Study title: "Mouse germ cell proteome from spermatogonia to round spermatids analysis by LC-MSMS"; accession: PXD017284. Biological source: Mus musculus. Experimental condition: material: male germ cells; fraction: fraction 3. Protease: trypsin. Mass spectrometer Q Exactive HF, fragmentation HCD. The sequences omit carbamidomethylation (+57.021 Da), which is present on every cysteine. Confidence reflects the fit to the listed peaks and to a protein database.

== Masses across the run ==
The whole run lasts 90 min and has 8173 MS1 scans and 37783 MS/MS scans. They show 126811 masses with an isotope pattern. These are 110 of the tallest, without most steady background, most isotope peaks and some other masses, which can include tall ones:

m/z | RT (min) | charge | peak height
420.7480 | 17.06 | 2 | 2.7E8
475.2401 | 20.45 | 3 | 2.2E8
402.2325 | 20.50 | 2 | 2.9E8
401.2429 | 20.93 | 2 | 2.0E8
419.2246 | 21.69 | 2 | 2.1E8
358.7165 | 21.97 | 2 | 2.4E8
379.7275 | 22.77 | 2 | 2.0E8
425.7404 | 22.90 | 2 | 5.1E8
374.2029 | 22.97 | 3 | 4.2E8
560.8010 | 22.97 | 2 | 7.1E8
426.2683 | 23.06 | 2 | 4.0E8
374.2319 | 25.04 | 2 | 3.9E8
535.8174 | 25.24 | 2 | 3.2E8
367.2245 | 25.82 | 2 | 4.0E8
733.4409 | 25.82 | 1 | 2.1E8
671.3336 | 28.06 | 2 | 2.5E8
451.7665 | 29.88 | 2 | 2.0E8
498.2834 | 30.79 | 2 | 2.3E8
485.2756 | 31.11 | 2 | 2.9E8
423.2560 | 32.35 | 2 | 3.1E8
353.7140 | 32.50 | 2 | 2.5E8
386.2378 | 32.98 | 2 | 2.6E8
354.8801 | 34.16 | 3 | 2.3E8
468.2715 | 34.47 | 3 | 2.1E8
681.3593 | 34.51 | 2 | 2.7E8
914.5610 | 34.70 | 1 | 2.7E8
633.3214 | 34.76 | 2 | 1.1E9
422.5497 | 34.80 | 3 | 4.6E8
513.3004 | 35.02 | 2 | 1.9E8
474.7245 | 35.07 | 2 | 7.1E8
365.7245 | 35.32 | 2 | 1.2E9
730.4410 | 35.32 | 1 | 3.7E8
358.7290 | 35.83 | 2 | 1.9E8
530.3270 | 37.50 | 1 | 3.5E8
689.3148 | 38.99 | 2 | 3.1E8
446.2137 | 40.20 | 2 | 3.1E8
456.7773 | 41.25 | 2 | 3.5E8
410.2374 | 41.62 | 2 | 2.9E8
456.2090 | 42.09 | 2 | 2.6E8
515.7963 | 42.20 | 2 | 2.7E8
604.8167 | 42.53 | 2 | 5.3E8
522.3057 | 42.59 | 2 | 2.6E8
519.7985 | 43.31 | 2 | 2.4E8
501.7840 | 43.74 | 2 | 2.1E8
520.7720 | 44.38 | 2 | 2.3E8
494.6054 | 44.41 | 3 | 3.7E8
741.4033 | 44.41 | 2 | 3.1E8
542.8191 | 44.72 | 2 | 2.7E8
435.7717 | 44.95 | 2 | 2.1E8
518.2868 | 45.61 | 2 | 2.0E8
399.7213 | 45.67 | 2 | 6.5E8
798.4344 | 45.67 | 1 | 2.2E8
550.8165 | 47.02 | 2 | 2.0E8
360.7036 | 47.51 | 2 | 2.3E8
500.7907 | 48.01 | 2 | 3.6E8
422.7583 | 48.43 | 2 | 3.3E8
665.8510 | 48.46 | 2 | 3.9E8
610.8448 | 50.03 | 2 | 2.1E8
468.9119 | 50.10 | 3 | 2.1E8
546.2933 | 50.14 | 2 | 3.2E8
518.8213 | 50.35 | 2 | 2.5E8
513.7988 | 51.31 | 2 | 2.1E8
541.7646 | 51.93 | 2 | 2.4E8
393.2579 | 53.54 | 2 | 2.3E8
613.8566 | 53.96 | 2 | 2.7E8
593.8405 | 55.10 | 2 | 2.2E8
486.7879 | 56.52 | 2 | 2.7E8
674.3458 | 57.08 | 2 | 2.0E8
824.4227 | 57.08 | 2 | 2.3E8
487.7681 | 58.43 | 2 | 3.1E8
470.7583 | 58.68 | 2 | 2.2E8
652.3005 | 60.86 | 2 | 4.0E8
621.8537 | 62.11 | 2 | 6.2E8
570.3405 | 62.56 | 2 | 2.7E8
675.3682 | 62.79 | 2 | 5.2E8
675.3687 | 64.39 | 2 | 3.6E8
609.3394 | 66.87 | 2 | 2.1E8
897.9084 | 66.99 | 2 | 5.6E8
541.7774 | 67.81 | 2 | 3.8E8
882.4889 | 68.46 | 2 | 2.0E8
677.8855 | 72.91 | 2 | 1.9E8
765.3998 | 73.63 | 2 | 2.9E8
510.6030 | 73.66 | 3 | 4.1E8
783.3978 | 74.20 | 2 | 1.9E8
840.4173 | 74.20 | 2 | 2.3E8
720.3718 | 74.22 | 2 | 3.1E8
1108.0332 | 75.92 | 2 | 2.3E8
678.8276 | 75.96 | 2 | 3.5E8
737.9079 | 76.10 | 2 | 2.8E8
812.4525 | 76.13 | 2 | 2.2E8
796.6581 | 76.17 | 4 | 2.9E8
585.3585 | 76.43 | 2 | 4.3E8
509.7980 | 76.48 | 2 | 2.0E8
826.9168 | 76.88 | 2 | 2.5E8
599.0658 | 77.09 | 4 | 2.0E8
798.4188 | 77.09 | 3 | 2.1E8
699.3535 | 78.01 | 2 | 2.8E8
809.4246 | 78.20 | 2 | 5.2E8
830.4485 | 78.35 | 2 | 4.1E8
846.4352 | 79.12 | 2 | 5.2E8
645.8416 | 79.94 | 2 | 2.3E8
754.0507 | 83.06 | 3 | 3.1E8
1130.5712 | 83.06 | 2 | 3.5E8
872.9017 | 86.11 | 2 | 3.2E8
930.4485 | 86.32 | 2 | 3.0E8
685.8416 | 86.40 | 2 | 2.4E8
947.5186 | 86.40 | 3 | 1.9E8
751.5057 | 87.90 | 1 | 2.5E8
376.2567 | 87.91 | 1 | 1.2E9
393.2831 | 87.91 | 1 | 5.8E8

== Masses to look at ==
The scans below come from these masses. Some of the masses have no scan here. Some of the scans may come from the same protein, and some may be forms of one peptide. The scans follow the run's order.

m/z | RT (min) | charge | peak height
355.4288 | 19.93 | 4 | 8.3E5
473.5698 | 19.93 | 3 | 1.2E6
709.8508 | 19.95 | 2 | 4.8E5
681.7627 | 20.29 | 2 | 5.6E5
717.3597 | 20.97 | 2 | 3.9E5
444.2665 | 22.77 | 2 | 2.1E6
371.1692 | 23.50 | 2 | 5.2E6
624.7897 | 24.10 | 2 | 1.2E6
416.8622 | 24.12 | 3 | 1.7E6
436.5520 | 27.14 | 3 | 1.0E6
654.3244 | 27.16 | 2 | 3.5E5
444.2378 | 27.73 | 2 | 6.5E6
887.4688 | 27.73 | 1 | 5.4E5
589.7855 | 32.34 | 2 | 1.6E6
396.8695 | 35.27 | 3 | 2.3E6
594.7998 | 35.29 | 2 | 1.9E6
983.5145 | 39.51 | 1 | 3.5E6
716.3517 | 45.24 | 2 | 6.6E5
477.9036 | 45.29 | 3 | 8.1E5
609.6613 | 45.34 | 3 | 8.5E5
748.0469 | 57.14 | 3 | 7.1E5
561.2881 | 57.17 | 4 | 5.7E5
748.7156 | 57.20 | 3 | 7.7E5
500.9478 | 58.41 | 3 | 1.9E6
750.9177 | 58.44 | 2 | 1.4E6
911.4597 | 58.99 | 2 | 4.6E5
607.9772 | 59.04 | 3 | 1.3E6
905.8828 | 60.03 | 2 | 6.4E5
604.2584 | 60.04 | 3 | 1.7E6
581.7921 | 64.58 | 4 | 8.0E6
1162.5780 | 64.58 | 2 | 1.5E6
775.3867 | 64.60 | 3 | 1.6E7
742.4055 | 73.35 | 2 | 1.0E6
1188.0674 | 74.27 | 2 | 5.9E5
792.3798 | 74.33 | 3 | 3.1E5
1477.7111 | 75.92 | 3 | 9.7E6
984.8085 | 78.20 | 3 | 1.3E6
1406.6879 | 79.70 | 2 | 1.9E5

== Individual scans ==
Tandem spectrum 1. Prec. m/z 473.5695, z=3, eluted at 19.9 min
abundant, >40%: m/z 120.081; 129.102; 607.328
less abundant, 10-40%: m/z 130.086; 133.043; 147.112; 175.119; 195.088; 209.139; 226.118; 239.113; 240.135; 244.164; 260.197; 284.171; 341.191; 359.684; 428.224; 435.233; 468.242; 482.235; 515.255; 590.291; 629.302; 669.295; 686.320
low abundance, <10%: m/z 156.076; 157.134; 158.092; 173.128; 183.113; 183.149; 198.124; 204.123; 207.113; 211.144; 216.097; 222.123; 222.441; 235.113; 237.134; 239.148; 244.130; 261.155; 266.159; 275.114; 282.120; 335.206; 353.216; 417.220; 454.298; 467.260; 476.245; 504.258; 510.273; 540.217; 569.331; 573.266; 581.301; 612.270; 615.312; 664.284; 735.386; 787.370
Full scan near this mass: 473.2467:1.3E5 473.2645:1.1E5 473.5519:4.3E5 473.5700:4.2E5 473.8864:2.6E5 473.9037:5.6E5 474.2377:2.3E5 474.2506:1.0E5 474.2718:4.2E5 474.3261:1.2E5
Leading candidate: QKLDFTGNSSGHK (confidence 99%)
From: Proliferation marker protein Ki-67 (Mki67, E9PVX6)
Annotation: 120.081 = b2-H2O++, 129.102 = y1-H2O, 130.086 = y1-NH3, 147.112 = y1, 239.148 = b2-H2O, 240.135 = b2-NH3, 266.159 = y2-H2O, 282.120 = int. SGH, 284.171 = y2, 341.191 = y3, 353.216 = b3-NH3, 428.224 = y4, 467.260 = b4-H2O, 468.242 = b4-NH3, 515.255 = y5, 573.266 = y11-NH3++, 612.270 = y6-NH3, 615.312 = b5-NH3, 629.302 = y6, 669.295 = y7-NH3, 686.320 = y7, 787.370 = y8

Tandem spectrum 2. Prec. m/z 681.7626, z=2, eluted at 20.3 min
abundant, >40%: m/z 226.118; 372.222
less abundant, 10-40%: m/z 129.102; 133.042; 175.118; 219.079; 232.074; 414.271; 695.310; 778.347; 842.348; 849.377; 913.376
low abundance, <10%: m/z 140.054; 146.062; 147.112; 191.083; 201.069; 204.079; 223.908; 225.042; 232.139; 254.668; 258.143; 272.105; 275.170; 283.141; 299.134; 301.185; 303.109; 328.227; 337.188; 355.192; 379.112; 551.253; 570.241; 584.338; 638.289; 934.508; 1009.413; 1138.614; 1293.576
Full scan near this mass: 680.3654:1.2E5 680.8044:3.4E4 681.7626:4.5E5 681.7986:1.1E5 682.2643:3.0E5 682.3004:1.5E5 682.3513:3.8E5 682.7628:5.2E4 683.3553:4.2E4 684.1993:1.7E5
Leading candidate: MSACAM[Oxidation]GSSTMGR (confidence 99%)
From: Lamina-associated polypeptide 2, isoforms alpha/zeta (Tmpo, Q61033)
Annotation: 133.042 = immonium C(cam), 175.118 = y1, 191.083 = a2, 201.069 = b2-H2O, 219.079 = b2, 232.139 = y2, 272.105 = b3-H2O, 303.109 = int. ACA, 551.253 = y5, 638.289 = y6, 695.310 = y7, 778.347 = y8-CH4SO, 842.348 = y8, 849.377 = y9-CH4SO, 913.376 = y9, 1009.413 = y10-CH4SO

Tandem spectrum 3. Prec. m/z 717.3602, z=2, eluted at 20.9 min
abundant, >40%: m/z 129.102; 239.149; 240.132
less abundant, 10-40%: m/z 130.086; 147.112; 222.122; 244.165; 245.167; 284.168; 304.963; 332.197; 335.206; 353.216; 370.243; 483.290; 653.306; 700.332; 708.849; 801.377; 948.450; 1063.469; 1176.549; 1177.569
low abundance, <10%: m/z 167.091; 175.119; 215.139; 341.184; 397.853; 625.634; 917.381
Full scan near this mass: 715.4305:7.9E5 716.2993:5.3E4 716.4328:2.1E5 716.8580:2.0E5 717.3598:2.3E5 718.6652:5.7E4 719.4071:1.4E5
Leading candidate: QKLDFTGNSTGHK picked at isotope +1 (confidence 99%)
From: Proliferation marker protein Ki-67 (Mki67, E9PVX6)
Annotation: 129.102 = y1-H2O, 130.086 = y1-NH3, 147.112 = y1, 239.149 = b2-H2O, 240.132 = b2-NH3, 284.168 = y2, 341.184 = y3, 353.216 = b3-NH3, 370.243 = b3, 700.332 = y7, 801.377 = y8, 948.450 = y9, 1063.469 = y10, 1176.549 = y11

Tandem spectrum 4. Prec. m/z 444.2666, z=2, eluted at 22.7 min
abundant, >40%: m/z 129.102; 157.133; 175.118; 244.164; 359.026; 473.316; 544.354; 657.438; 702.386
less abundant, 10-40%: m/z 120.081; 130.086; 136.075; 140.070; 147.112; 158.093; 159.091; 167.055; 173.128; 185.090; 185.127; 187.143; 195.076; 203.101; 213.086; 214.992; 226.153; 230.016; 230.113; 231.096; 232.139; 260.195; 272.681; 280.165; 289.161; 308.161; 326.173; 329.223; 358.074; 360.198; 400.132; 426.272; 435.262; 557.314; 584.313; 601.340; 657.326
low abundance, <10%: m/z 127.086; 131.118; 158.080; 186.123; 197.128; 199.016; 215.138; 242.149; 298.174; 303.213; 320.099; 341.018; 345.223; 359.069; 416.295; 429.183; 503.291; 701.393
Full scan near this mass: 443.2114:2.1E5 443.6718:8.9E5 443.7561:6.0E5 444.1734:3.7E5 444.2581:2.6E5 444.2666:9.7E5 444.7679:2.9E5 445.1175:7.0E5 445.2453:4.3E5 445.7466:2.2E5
Leading candidate: ETLAGLKR (confidence 99%)
From: Proliferation marker protein Ki-67 (Mki67, E9PVX6)
Annotation: 158.093 = y1-NH3, 175.118 = y1, 203.101 = a2, 213.086 = b2-H2O, 231.096 = b2, 242.149 = int. LAG, 272.681 = y5++, 303.213 = y2, 326.173 = b3-H2O, 329.223 = y6++, 416.295 = y3, 435.262 = parent-H2O++, 473.316 = y4, 544.354 = y5, 657.438 = y6

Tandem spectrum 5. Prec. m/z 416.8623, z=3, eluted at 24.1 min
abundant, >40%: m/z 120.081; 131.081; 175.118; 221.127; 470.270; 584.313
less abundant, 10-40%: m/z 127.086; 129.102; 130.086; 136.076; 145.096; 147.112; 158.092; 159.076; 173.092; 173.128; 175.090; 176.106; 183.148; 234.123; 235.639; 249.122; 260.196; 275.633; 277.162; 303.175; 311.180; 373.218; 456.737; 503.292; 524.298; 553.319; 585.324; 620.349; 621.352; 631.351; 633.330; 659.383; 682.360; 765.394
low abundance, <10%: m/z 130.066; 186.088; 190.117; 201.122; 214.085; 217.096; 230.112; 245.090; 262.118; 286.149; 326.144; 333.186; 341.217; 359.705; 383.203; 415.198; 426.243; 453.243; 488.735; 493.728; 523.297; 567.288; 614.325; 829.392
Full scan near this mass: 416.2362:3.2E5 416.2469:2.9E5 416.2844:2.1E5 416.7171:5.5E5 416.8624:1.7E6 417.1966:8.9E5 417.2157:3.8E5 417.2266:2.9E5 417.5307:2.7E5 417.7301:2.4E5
Leading candidate: SANFM[Oxidation]EHIQR (confidence 99%)
From: E3 ubiquitin-protein ligase RNF114 (Rnf114, Q9ET26)
Annotation: 120.081 = immonium F, 131.081 = a2, 158.092 = y1-NH3, 159.076 = b2, 175.118 = y1, 277.162 = y4++, 286.149 = y2-NH3, 303.175 = y2, 383.203 = y6-CH4SO++, 415.198 = y6++, 456.737 = y7-CH4SO++, 488.735 = y7++, 553.319 = y4, 682.360 = y5, 765.394 = y6-CH4SO, 829.392 = y6

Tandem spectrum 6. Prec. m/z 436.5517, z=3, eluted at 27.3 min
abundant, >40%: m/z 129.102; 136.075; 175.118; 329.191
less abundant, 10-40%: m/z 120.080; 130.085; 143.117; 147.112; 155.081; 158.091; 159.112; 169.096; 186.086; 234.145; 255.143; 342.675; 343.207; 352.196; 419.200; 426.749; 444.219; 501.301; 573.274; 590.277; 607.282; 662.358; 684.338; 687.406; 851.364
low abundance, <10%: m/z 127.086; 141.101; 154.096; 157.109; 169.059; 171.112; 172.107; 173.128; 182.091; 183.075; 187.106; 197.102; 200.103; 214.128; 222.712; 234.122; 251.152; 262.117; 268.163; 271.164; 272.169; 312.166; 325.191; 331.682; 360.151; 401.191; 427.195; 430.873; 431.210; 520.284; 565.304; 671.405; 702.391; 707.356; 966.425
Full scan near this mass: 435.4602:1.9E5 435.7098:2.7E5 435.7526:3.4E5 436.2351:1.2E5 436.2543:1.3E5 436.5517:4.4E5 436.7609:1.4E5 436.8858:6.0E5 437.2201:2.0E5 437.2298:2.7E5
Leading candidate: KGRPFDYN[Deamidated]GPR (confidence 99%)
From: Protein disulfide-isomerase A4 (Pdia4, P08003)
Annotation: 120.080 = immonium F, 127.086 = int. GP-CO, 136.075 = immonium Y, 155.081 = int. GP, 157.109 = y1-H2O, 158.091 = y1-NH3, 169.096 = b2-NH3, 175.118 = y1, 214.128 = int. GR, 255.143 = y2-NH3, 272.169 = y2, 312.166 = y3-NH3, 329.191 = y3, 342.675 = b6-NH3++, 360.151 = int. PFD, 427.195 = y4-NH3, 430.873 = parent-NH3+++, 431.210 = parent-NH3+++ isotope, 444.219 = y4, 590.277 = y10++, 607.282 = y5, 684.338 = b6-NH3, 851.364 = y7-H2O, 966.425 = y8

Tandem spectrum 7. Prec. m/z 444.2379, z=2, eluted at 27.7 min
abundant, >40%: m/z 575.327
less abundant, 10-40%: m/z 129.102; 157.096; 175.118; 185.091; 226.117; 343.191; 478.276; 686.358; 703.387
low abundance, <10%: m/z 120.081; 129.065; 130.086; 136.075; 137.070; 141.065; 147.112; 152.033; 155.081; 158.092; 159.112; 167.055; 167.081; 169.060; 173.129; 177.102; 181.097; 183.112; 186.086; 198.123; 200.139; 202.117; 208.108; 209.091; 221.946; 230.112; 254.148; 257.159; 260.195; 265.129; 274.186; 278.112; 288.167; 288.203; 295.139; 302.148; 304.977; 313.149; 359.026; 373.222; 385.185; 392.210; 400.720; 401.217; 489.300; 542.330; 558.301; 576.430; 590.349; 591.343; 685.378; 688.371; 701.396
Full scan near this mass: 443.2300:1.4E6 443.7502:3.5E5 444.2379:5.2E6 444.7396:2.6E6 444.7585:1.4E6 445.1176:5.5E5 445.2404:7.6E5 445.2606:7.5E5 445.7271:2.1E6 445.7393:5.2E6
Leading candidate: SPQPGFVR (confidence 99%)
From: Proliferation marker protein Ki-67 (Mki67, E9PVX6)
Annotation: 120.081 = immonium F, 155.081 = int. PG, 157.096 = a2, 158.092 = y1-NH3, 167.081 = b2-H2O, 175.118 = y1, 185.091 = b2, 198.123 = int. PQ-CO, 226.117 = int. PQ, 257.159 = y2-NH3, 274.186 = y2, 288.167 = y5++, 295.139 = b3-H2O, 302.148 = int. PGF, 313.149 = b3, 392.210 = y7-NH3++, 400.720 = y7++, 401.217 = int. PGFV, 478.276 = y4, 558.301 = y5-NH3, 575.327 = y5, 686.358 = y6-NH3, 703.387 = y6

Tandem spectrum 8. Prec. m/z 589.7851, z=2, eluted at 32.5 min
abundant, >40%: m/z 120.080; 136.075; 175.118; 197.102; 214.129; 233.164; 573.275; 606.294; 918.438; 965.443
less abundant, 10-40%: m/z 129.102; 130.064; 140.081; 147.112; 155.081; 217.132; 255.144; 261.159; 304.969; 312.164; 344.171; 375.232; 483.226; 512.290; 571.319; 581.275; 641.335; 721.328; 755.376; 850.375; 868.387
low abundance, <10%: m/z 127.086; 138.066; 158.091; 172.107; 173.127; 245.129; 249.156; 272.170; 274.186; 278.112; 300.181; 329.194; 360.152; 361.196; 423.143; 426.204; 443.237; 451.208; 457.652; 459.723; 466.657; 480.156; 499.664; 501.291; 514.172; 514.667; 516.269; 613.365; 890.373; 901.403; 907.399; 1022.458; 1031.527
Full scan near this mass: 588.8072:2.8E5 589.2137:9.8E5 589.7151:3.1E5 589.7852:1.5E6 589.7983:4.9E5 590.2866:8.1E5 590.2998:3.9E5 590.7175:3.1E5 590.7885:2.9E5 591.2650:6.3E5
Against scan 6, the neutral mass is about 129.08 Da lighter. Recurring here: scan 6's y1, y2 and y3.
Leading candidate: GRPFDYNGPR (confidence 99%)
From: Protein disulfide-isomerase A4 (Pdia4, P08003)
Annotation: 120.080 = immonium F, 127.086 = int. GP-CO, 136.075 = immonium Y, 155.081 = int. GP, 158.091 = y1-NH3, 175.118 = y1, 197.102 = b2-NH3, 214.129 = b2, 217.132 = int. PF-CO, 245.129 = int. PF, 255.144 = y2-NH3, 272.170 = y2, 278.112 = int. YN, 312.164 = y3-NH3, 329.194 = y3, 360.152 = int. PFD, 426.204 = y4-NH3, 443.237 = y4, 483.226 = y8++, 573.275 = b5, 581.275 = parent-NH3++, 606.294 = y5, 721.328 = y6, 850.375 = b7, 868.387 = y7, 890.373 = b8-NH3, 907.399 = b8, 965.443 = y8
Apparently also in the isolation window: FLYNEHTVR, charge 2, m/z 589.80; its peaks: 261.159 = b2, 274.186 = y2, 375.232 = y3, 512.290 = y4, 641.335 = y5, 755.376 = y6, 918.438 = y7, 1031.527 = y8

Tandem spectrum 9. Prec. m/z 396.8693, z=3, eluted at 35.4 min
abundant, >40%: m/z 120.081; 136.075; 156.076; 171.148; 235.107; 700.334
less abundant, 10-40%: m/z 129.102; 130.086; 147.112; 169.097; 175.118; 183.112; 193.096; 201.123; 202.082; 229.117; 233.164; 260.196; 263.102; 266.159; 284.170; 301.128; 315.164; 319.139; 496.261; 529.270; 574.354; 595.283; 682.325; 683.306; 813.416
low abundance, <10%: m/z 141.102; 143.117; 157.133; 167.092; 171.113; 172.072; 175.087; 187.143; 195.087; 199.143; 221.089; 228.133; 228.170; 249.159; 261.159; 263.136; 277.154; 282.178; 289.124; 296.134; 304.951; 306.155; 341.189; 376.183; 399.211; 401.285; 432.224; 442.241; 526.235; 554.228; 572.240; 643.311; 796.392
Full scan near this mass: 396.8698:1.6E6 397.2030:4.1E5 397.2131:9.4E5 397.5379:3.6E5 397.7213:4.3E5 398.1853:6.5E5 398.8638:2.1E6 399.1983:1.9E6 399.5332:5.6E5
Leading candidate: LDFIGNSTGHK (confidence 99%)
From: Proliferation marker protein Ki-67 (Mki67, E9PVX6)
Annotation: 120.081 = immonium F, 129.102 = y1-H2O, 130.086 = y1-NH3, 147.112 = y1, 201.123 = a2, 229.117 = b2, 266.159 = y2-H2O, 284.170 = y2, 296.134 = int. TGH, 341.189 = y3, 376.183 = b3, 432.224 = int. FIGN, 442.241 = y4, 529.270 = y5, 643.311 = y6, 682.325 = y7-H2O, 683.306 = y7-NH3, 700.334 = y7, 796.392 = y8-NH3, 813.416 = y8

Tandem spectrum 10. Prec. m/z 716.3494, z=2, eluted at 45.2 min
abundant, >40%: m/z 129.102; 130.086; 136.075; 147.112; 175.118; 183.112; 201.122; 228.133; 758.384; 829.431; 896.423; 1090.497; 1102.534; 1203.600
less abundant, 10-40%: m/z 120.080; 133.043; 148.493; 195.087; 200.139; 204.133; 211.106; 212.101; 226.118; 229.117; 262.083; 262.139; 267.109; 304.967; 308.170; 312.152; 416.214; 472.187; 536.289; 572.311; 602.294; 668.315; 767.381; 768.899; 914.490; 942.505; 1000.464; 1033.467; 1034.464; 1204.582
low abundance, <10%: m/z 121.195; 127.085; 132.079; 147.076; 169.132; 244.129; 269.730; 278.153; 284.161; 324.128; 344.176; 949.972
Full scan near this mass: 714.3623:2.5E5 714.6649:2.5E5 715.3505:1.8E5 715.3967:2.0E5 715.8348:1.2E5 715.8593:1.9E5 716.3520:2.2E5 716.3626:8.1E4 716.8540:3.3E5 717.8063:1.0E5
Leading candidate: EVTCLAWRPDGK (confidence 99%)
From: Anaphase-promoting complex subunit 4 (Anapc4, Q91W96)
Annotation: 129.102 = y1-H2O, 130.086 = y1-NH3, 133.043 = immonium C(cam), 147.112 = y1, 201.122 = a2, 204.133 = y2, 211.106 = b2-H2O, 229.117 = b2, 262.083 = int. TC, 312.152 = b3-H2O, 416.214 = y4, 472.187 = b4-H2O, 572.311 = y5, 602.294 = y10++, 758.384 = y6, 829.431 = y7, 942.505 = y8, 1102.534 = y9, 1203.600 = y10

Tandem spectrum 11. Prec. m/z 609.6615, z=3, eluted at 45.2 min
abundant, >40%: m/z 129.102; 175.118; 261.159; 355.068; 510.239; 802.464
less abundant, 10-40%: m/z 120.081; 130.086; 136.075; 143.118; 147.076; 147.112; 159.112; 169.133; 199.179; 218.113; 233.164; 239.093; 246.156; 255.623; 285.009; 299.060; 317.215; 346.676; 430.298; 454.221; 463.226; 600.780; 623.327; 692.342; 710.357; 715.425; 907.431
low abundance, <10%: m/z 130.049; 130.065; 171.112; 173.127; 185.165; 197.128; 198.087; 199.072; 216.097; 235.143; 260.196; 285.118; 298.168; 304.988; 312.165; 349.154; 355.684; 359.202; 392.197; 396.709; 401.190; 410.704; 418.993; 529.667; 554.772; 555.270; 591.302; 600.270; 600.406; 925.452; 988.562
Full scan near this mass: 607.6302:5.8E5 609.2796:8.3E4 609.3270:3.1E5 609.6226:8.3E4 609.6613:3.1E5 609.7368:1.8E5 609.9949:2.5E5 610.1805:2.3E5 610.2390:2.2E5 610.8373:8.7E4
Leading candidate: RHTDISQSVSN[Deamidated]GLIGIK picked at isotope +1 (confidence 90%)
From: Anaphase-promoting complex subunit 4 (Anapc4, Q91W96)
Annotation: 129.102 = y1-H2O, 130.086 = y1-NH3, 143.118 = int. GL-CO, 147.112 = y1, 159.112 = y3++, 171.112 = int. GL, 198.087 = int. SQ-H2O, 216.097 = int. SQ, 255.623 = b4++, 260.196 = y2, 312.165 = b5++, 317.215 = y3, 346.676 = b6-H2O++, 355.684 = b6++, 410.704 = b7-H2O++, 430.298 = y4, 454.221 = b8-H2O++, 463.226 = b8++, 510.239 = b4, 600.406 = y6, 623.327 = b5, 692.342 = b6-H2O, 710.357 = b6, 715.425 = y7, 802.464 = y8, 907.431 = b8-H2O, 925.452 = b8, 988.562 = y10

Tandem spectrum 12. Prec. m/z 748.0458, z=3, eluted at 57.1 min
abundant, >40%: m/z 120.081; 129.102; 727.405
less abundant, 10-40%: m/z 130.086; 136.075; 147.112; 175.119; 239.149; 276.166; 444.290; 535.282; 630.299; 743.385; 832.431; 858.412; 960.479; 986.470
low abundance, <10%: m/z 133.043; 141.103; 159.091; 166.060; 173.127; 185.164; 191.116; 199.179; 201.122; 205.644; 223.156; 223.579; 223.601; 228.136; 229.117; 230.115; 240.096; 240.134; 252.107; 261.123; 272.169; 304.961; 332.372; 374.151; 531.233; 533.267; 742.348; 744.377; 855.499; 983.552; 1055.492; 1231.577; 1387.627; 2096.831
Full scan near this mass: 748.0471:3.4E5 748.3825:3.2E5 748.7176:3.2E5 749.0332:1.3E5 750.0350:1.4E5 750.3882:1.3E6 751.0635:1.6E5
Leading candidate: RMENVIDQCLQKPADVIGR (confidence 99%)
From: Anaphase-promoting complex subunit 4 (Anapc4, Q91W96)
Annotation: 133.043 = immonium C(cam), 175.119 = y1, 444.290 = y4, 531.233 = b4, 630.299 = b5, 727.405 = y7, 743.385 = b6, 855.499 = y8, 858.412 = b7, 983.552 = y9, 986.470 = b8, 1387.627 = b11

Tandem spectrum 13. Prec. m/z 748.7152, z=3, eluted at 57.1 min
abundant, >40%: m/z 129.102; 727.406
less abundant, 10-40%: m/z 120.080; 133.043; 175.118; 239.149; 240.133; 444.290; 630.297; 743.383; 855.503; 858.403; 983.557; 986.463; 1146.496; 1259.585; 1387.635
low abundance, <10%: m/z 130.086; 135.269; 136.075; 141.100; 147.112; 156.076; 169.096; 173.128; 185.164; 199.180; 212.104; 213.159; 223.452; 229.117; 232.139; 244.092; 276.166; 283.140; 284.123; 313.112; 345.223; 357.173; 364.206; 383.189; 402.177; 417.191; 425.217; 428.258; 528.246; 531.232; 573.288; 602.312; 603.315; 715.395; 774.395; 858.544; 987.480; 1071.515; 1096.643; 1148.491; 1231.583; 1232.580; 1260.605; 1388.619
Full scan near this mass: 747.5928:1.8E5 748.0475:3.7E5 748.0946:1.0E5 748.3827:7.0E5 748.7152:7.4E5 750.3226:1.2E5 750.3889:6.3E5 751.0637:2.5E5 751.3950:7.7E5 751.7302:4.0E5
Leading candidate: RMENVIDQCLQKPADVIGR picked at isotope +2 (confidence 99%)
From: Anaphase-promoting complex subunit 4 (Anapc4, Q91W96)
Annotation: 133.043 = immonium C(cam), 141.100 = int. PA-CO, 169.096 = int. PA, 175.118 = y1, 185.164 = int. VI-CO, 213.159 = int. VI, 229.117 = int. ID, 232.139 = y2, 244.092 = int. EN, 284.123 = int. PAD, 345.223 = y3, 357.173 = int. IDQ, 364.206 = y7++, 383.189 = int. PADV, 402.177 = int. QCL, 417.191 = b3, 428.258 = y8++, 444.290 = y4, 531.232 = b4, 630.297 = b5, 727.406 = y7, 743.383 = b6, 855.503 = y8, 858.403 = b7, 983.557 = y9, 986.463 = b8, 1096.643 = y10, 1146.496 = b9, 1231.583 = a10, 1232.580 = a10 isotope, 1259.585 = b10, 1387.635 = b11

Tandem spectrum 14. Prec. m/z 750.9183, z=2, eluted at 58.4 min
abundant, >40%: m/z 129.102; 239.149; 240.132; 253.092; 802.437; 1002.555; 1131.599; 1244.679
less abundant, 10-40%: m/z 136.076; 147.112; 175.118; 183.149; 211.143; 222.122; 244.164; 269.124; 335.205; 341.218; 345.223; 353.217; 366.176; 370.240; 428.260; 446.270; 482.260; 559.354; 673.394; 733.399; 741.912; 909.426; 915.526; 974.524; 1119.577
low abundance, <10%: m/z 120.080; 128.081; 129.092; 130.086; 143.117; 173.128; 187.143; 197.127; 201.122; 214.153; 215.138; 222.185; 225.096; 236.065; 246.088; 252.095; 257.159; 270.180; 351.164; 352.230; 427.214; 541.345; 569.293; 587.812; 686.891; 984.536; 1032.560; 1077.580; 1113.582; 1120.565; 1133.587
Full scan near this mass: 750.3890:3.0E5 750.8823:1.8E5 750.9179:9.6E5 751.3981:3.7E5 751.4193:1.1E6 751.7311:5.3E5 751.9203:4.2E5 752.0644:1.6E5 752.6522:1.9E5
Leading candidate: QKLESIENLTGLR (confidence 99%)
From: Proliferation marker protein Ki-67 (Mki67, E9PVX6)
Annotation: 173.128 = int. SI-CO, 175.118 = y1, 187.143 = int. LT-CO, 197.127 = int. LT-H2O, 201.122 = int. SI, 215.138 = int. LT, 239.149 = b2-H2O, 240.132 = b2-NH3, 257.159 = b2, 345.223 = y3, 352.230 = b3-H2O, 353.217 = b3-NH3, 370.240 = b3, 428.260 = y4-H2O, 446.270 = y4, 482.260 = b4-NH3, 541.345 = y5-H2O, 559.354 = y5, 569.293 = b5-NH3, 673.394 = y6, 686.891 = y12++, 741.912 = parent-H2O++, 802.437 = y7, 915.526 = y8, 984.536 = y9-H2O, 1002.555 = y9, 1113.582 = y10-H2O, 1131.599 = y10, 1244.679 = y11

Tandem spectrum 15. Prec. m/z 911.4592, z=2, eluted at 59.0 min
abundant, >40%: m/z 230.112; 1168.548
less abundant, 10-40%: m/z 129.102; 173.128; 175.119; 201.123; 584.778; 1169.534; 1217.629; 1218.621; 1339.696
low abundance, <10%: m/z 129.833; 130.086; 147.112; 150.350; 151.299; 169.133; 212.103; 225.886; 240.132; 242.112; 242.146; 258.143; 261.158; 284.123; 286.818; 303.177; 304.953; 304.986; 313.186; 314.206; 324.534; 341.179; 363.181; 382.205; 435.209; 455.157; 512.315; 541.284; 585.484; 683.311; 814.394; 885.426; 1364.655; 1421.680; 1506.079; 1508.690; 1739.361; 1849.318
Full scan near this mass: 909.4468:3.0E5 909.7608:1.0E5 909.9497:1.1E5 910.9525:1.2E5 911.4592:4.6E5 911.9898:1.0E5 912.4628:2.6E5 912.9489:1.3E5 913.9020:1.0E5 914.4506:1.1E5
Leading candidate: SLLSGPVPGEASWTHQR (confidence 99%)
From: WD repeat-containing protein 91 (Wdr91, Q7TMQ7)
Annotation: 173.128 = a2, 175.119 = y1, 201.123 = b2, 240.132 = int. LSG-H2O, 242.112 = int. SGP, 258.143 = int. LSG, 284.123 = int. PGE, 303.177 = y2, 314.206 = b3, 341.179 = int. SGPV, 541.284 = y4, 584.778 = y10++, 814.394 = y6, 885.426 = y7, 1168.548 = y10, 1364.655 = y12, 1421.680 = y13

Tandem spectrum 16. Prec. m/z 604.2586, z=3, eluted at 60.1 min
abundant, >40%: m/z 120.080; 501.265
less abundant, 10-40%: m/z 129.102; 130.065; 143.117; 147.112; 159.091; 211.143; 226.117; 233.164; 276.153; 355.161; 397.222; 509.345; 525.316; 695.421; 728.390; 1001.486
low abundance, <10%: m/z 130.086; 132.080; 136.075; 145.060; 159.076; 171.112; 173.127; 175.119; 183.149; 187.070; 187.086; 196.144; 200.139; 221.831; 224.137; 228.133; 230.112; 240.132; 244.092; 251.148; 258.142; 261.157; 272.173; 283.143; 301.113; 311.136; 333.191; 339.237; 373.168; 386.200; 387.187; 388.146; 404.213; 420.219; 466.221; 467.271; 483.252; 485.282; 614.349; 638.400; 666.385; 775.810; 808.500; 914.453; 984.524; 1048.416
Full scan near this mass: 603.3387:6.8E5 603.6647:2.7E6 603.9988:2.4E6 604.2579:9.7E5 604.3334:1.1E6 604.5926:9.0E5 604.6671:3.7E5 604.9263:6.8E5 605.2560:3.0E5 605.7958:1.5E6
Leading candidate: LFDMQQHECAMSWK (confidence 90%)
From: WD repeat-containing protein 91 (Wdr91, Q7TMQ7)
Annotation: 120.080 = immonium F, 129.102 = y1-H2O, 130.086 = y1-NH3, 147.112 = y1, 159.091 = immonium W, 233.164 = a2, 261.157 = b2, 333.191 = y2, 420.219 = y3, 775.810 = y12++, 1048.416 = y8
Apparently also in the isolation window: GIKPIWISGENIPQEK, charge 3, m/z 603.66; its peaks: 171.112 = b2, 276.153 = y2, 404.213 = y3, 501.265 = y4, 614.349 = y5, 695.421 = b6, 728.390 = y6, 808.500 = b7, 914.453 = y8, 1001.486 = y9

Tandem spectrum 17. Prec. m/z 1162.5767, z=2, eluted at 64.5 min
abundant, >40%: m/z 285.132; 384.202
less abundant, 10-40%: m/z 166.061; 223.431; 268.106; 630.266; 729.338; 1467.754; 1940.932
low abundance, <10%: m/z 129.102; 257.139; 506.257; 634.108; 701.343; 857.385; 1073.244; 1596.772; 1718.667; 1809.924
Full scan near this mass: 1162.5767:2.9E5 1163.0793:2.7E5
Leading candidate: FHVMDVQGSTEASAIKDYVVK (confidence 90%)
From: Protein disulfide-isomerase A4 (Pdia4, P08003)
Annotation: 129.102 = y1-H2O, 257.139 = a2, 285.132 = b2, 384.202 = b3, 506.257 = int. KDYV, 630.266 = b5, 701.343 = a6, 729.338 = b6, 857.385 = b7, 1467.754 = y14, 1809.924 = y17, 1940.932 = y18

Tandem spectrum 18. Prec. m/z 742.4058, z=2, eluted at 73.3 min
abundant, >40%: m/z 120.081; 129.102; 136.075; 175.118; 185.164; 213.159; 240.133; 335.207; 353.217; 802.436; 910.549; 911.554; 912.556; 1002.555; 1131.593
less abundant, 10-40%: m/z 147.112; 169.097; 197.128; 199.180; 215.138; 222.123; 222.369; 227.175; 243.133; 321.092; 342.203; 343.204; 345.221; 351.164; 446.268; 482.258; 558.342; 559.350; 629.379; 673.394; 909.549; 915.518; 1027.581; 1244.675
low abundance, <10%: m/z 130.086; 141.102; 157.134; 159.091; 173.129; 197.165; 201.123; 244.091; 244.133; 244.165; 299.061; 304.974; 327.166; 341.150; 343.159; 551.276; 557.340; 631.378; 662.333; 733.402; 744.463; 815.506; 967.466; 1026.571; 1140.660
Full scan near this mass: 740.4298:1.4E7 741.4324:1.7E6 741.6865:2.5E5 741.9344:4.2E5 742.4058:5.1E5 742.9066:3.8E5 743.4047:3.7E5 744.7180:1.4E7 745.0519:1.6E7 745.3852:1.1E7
Relative to scan 14, this peptide measures about 17.03 Da lighter. Recurring here: scan 14's y4, y5, y6, y7, y8, y9, y10 and y11. Shifted by that mass: scan 14's b2 to 240.133, b3 to 353.217.
Leading candidate: [Gln->pyro-Glu]-QKLESIENLTGLR (confidence 99%)
From: Proliferation marker protein Ki-67 (Mki67, E9PVX6)
Annotation: 175.118 = y1, 222.123 = b2-H2O, 240.133 = b2, 335.207 = b3-H2O, 345.221 = y3, 353.217 = b3, 446.268 = y4, 482.258 = b4, 551.276 = b5-H2O, 559.350 = y5, 673.394 = y6, 733.402 = parent-H2O++, 802.436 = y7, 915.518 = y8, 1002.555 = y9, 1131.593 = y10, 1244.675 = y11

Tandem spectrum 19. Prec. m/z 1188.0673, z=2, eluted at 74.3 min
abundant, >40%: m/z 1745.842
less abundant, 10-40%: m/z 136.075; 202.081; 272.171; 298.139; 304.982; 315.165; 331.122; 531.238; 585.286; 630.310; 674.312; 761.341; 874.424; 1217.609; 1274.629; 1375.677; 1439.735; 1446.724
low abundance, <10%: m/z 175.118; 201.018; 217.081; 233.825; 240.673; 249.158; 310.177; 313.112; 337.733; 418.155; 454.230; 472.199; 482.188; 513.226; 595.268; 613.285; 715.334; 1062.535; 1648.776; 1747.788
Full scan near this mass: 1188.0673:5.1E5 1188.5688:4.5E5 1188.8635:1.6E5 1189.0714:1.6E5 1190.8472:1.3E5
Leading candidate: VSESNLPSDATGPFVLSGYSGYK (confidence 99%)
From: WD repeat-containing protein 91 (Wdr91, Q7TMQ7)
Annotation: 136.075 = immonium Y, 202.081 = int. SN, 217.081 = int. SE, 298.139 = b3-H2O, 310.177 = y2, 313.112 = int. ESN-H2O, 315.165 = int. SNL, 331.122 = int. ESN, 418.155 = int. SESN, 454.230 = y4, 472.199 = int. PSDAT, 613.285 = b6-NH3, 630.310 = b6, 674.312 = y6, 761.341 = y7, 874.424 = y8, 1217.609 = y11, 1274.629 = y12, 1375.677 = y13, 1446.724 = y14, 1648.776 = y16, 1745.842 = y17

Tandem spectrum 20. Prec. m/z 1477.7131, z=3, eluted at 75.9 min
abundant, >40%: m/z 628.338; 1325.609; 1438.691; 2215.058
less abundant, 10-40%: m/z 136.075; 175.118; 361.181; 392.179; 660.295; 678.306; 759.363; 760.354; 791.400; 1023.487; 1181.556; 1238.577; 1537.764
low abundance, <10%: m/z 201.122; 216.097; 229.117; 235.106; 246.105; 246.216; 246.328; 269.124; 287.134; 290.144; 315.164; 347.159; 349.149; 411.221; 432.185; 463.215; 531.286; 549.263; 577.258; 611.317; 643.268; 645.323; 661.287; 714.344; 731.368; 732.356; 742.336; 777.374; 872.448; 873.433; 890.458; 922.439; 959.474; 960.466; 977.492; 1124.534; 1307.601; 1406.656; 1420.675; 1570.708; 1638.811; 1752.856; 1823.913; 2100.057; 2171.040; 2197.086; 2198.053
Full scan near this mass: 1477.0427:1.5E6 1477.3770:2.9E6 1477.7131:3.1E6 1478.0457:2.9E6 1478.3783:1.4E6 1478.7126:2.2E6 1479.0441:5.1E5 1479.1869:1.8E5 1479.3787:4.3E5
Leading candidate: no peptide assigned

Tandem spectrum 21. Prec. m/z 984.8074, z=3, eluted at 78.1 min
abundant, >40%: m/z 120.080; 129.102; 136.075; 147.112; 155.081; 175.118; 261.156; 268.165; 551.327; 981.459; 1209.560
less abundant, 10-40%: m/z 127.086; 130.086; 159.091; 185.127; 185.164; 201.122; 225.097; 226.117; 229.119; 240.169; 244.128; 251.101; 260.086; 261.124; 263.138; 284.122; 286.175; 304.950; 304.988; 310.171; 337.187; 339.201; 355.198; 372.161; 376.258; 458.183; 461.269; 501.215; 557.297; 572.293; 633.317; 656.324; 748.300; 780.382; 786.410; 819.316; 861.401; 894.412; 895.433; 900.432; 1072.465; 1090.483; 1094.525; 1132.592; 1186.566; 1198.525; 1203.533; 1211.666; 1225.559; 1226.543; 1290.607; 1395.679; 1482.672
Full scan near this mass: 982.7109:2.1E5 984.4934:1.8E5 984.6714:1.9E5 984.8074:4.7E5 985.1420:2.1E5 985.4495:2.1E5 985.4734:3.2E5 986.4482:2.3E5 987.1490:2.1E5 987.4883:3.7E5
Leading candidate: LATAAEQTCSGLPGLSSVDISNFGDSINK (confidence 90%)
From: Proliferation marker protein Ki-67 (Mki67, E9PVX6)
Annotation: 120.080 = immonium F, 129.102 = y1-H2O, 130.086 = y1-NH3, 147.112 = y1, 185.127 = b2, 244.128 = y2-NH3, 260.086 = int. GDS, 261.156 = y2, 268.165 = b3-H2O, 286.175 = b3, 339.201 = b4-H2O, 355.198 = int. SGLP, 461.269 = y4, 557.297 = b6, 633.317 = y6, 780.382 = y7, 786.410 = b8, 981.459 = y9, 1072.465 = b11-H2O, 1090.483 = b11, 1209.560 = y11, 1290.607 = y12-H2O, 1395.679 = y13

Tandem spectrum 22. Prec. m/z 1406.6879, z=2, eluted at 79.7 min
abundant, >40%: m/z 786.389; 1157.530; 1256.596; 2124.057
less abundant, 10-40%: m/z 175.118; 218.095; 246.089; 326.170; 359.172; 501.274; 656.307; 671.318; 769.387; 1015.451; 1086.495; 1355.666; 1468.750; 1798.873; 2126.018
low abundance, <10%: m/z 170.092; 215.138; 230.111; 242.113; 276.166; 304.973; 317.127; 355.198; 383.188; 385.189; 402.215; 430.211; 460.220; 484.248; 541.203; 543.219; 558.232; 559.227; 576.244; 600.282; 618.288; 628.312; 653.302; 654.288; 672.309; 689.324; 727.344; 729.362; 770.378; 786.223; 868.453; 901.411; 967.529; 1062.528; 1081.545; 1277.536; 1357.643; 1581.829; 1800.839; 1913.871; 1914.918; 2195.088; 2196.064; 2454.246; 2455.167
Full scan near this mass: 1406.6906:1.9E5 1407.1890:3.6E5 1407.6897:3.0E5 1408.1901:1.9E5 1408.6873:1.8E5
Leading candidate: NMITGTAPLDGCILVVAANDGPMPQTR (confidence 99%)
From: Elongation factor Tu, mitochondrial (Tufm, Q8BFR5)
Annotation: 175.118 = y1, 215.138 = int. IT, 218.095 = a2, 230.111 = int. QT, 246.089 = b2, 276.166 = y2, 326.170 = int. PLD, 359.172 = b3, 383.188 = int. PLDG, 460.220 = b4, 484.248 = y4-NH3, 501.274 = y4, 543.219 = int. PLDGC, 600.282 = b6-H2O, 618.288 = b6, 656.307 = int. PLDGCI, 671.318 = b7-H2O, 689.324 = b7, 729.362 = y6, 901.411 = y8, 1015.451 = y9, 1062.528 = y20++, 1086.495 = y10, 1157.530 = y11, 1256.596 = y12, 1355.666 = y13, 1468.750 = y14, 1581.829 = y15, 1798.873 = y17, 2124.057 = y20, 2195.088 = y21

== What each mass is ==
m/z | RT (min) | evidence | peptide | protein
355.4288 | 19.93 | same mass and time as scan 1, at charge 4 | QKLDFTGNSSGHK | Mki67
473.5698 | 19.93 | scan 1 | QKLDFTGNSSGHK | Mki67
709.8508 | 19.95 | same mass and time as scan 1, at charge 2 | QKLDFTGNSSGHK | Mki67
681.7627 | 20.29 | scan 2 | MSACAM[Oxidation]GSSTMGR | Tmpo
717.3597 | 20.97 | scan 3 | QKLDFTGNSTGHK picked at isotope +1 | Mki67
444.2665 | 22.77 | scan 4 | ETLAGLKR | Mki67
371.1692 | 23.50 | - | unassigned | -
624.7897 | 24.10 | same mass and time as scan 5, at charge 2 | SANFM[Oxidation]EHIQR | Rnf114
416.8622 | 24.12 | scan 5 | SANFM[Oxidation]EHIQR | Rnf114
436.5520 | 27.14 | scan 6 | KGRPFDYN[Deamidated]GPR | Pdia4
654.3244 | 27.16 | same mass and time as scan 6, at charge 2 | KGRPFDYN[Deamidated]GPR | Pdia4
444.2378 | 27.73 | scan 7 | SPQPGFVR | Mki67
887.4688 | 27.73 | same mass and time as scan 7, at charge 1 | SPQPGFVR | Mki67
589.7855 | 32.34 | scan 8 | GRPFDYNGPR | Pdia4
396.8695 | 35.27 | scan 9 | LDFIGNSTGHK | Mki67
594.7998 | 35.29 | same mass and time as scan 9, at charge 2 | LDFIGNSTGHK | Mki67
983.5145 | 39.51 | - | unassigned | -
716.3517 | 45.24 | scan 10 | EVTCLAWRPDGK | Anapc4
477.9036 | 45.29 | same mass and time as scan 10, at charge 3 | EVTCLAWRPDGK | Anapc4
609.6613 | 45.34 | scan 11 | RHTDISQSVSN[Deamidated]GLIGIK picked at isotope +1 | Anapc4
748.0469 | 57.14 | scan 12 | RMENVIDQCLQKPADVIGR | Anapc4
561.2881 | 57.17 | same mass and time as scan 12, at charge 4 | RMENVIDQCLQKPADVIGR | Anapc4
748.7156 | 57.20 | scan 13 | RMENVIDQCLQKPADVIGR picked at isotope +2 | Anapc4
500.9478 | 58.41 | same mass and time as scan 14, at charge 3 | QKLESIENLTGLR | Mki67
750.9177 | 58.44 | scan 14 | QKLESIENLTGLR | Mki67
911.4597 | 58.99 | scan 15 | SLLSGPVPGEASWTHQR | Wdr91
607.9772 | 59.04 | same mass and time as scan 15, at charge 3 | SLLSGPVPGEASWTHQR | Wdr91
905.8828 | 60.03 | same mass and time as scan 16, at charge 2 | LFDMQQHECAMSWK | Wdr91
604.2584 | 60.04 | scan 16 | LFDMQQHECAMSWK | Wdr91
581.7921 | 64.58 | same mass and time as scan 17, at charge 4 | FHVMDVQGSTEASAIKDYVVK | Pdia4
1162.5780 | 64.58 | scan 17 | FHVMDVQGSTEASAIKDYVVK | Pdia4
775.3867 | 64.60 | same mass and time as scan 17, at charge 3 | FHVMDVQGSTEASAIKDYVVK | Pdia4
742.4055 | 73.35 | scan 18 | [Gln->pyro-Glu]-QKLESIENLTGLR | Mki67
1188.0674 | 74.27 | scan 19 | VSESNLPSDATGPFVLSGYSGYK | Wdr91
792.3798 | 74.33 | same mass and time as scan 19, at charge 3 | VSESNLPSDATGPFVLSGYSGYK | Wdr91
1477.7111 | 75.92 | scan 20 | unassigned | -
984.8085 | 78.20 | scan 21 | LATAAEQTCSGLPGLSSVDISNFGDSINK | Mki67
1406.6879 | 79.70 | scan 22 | NMITGTAPLDGCILVVAANDGPMPQTR | Tufm

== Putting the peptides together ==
- Scans 1, 3, 4, 7, 9, 14, 18 and 21: 7 peptides of Proliferation marker protein Ki-67 (Mki67, E9PVX6). These scans cover residues 427-455, 1298-1310, 1419-1431, 1704-1711, 1889-1899, 2008-2020 and 2656-2663 of its 3177 residues.
- Scans 6, 8 and 17: 3 peptides of Protein disulfide-isomerase A4 (Pdia4, P08003). These scans cover residues 253-263 and 364-384 of its 638 residues.
- Scans 10, 11, 12 and 13: 3 peptides of Anaphase-promoting complex subunit 4 (Anapc4, Q91W96). These scans cover residues 67-78, 528-546 and 603-619 of its 807 residues.
- Scans 15, 16 and 19: 3 peptides of WD repeat-containing protein 91 (Wdr91, Q7TMQ7). These scans cover residues 314-330, 589-602 and 641-663 of its 748 residues.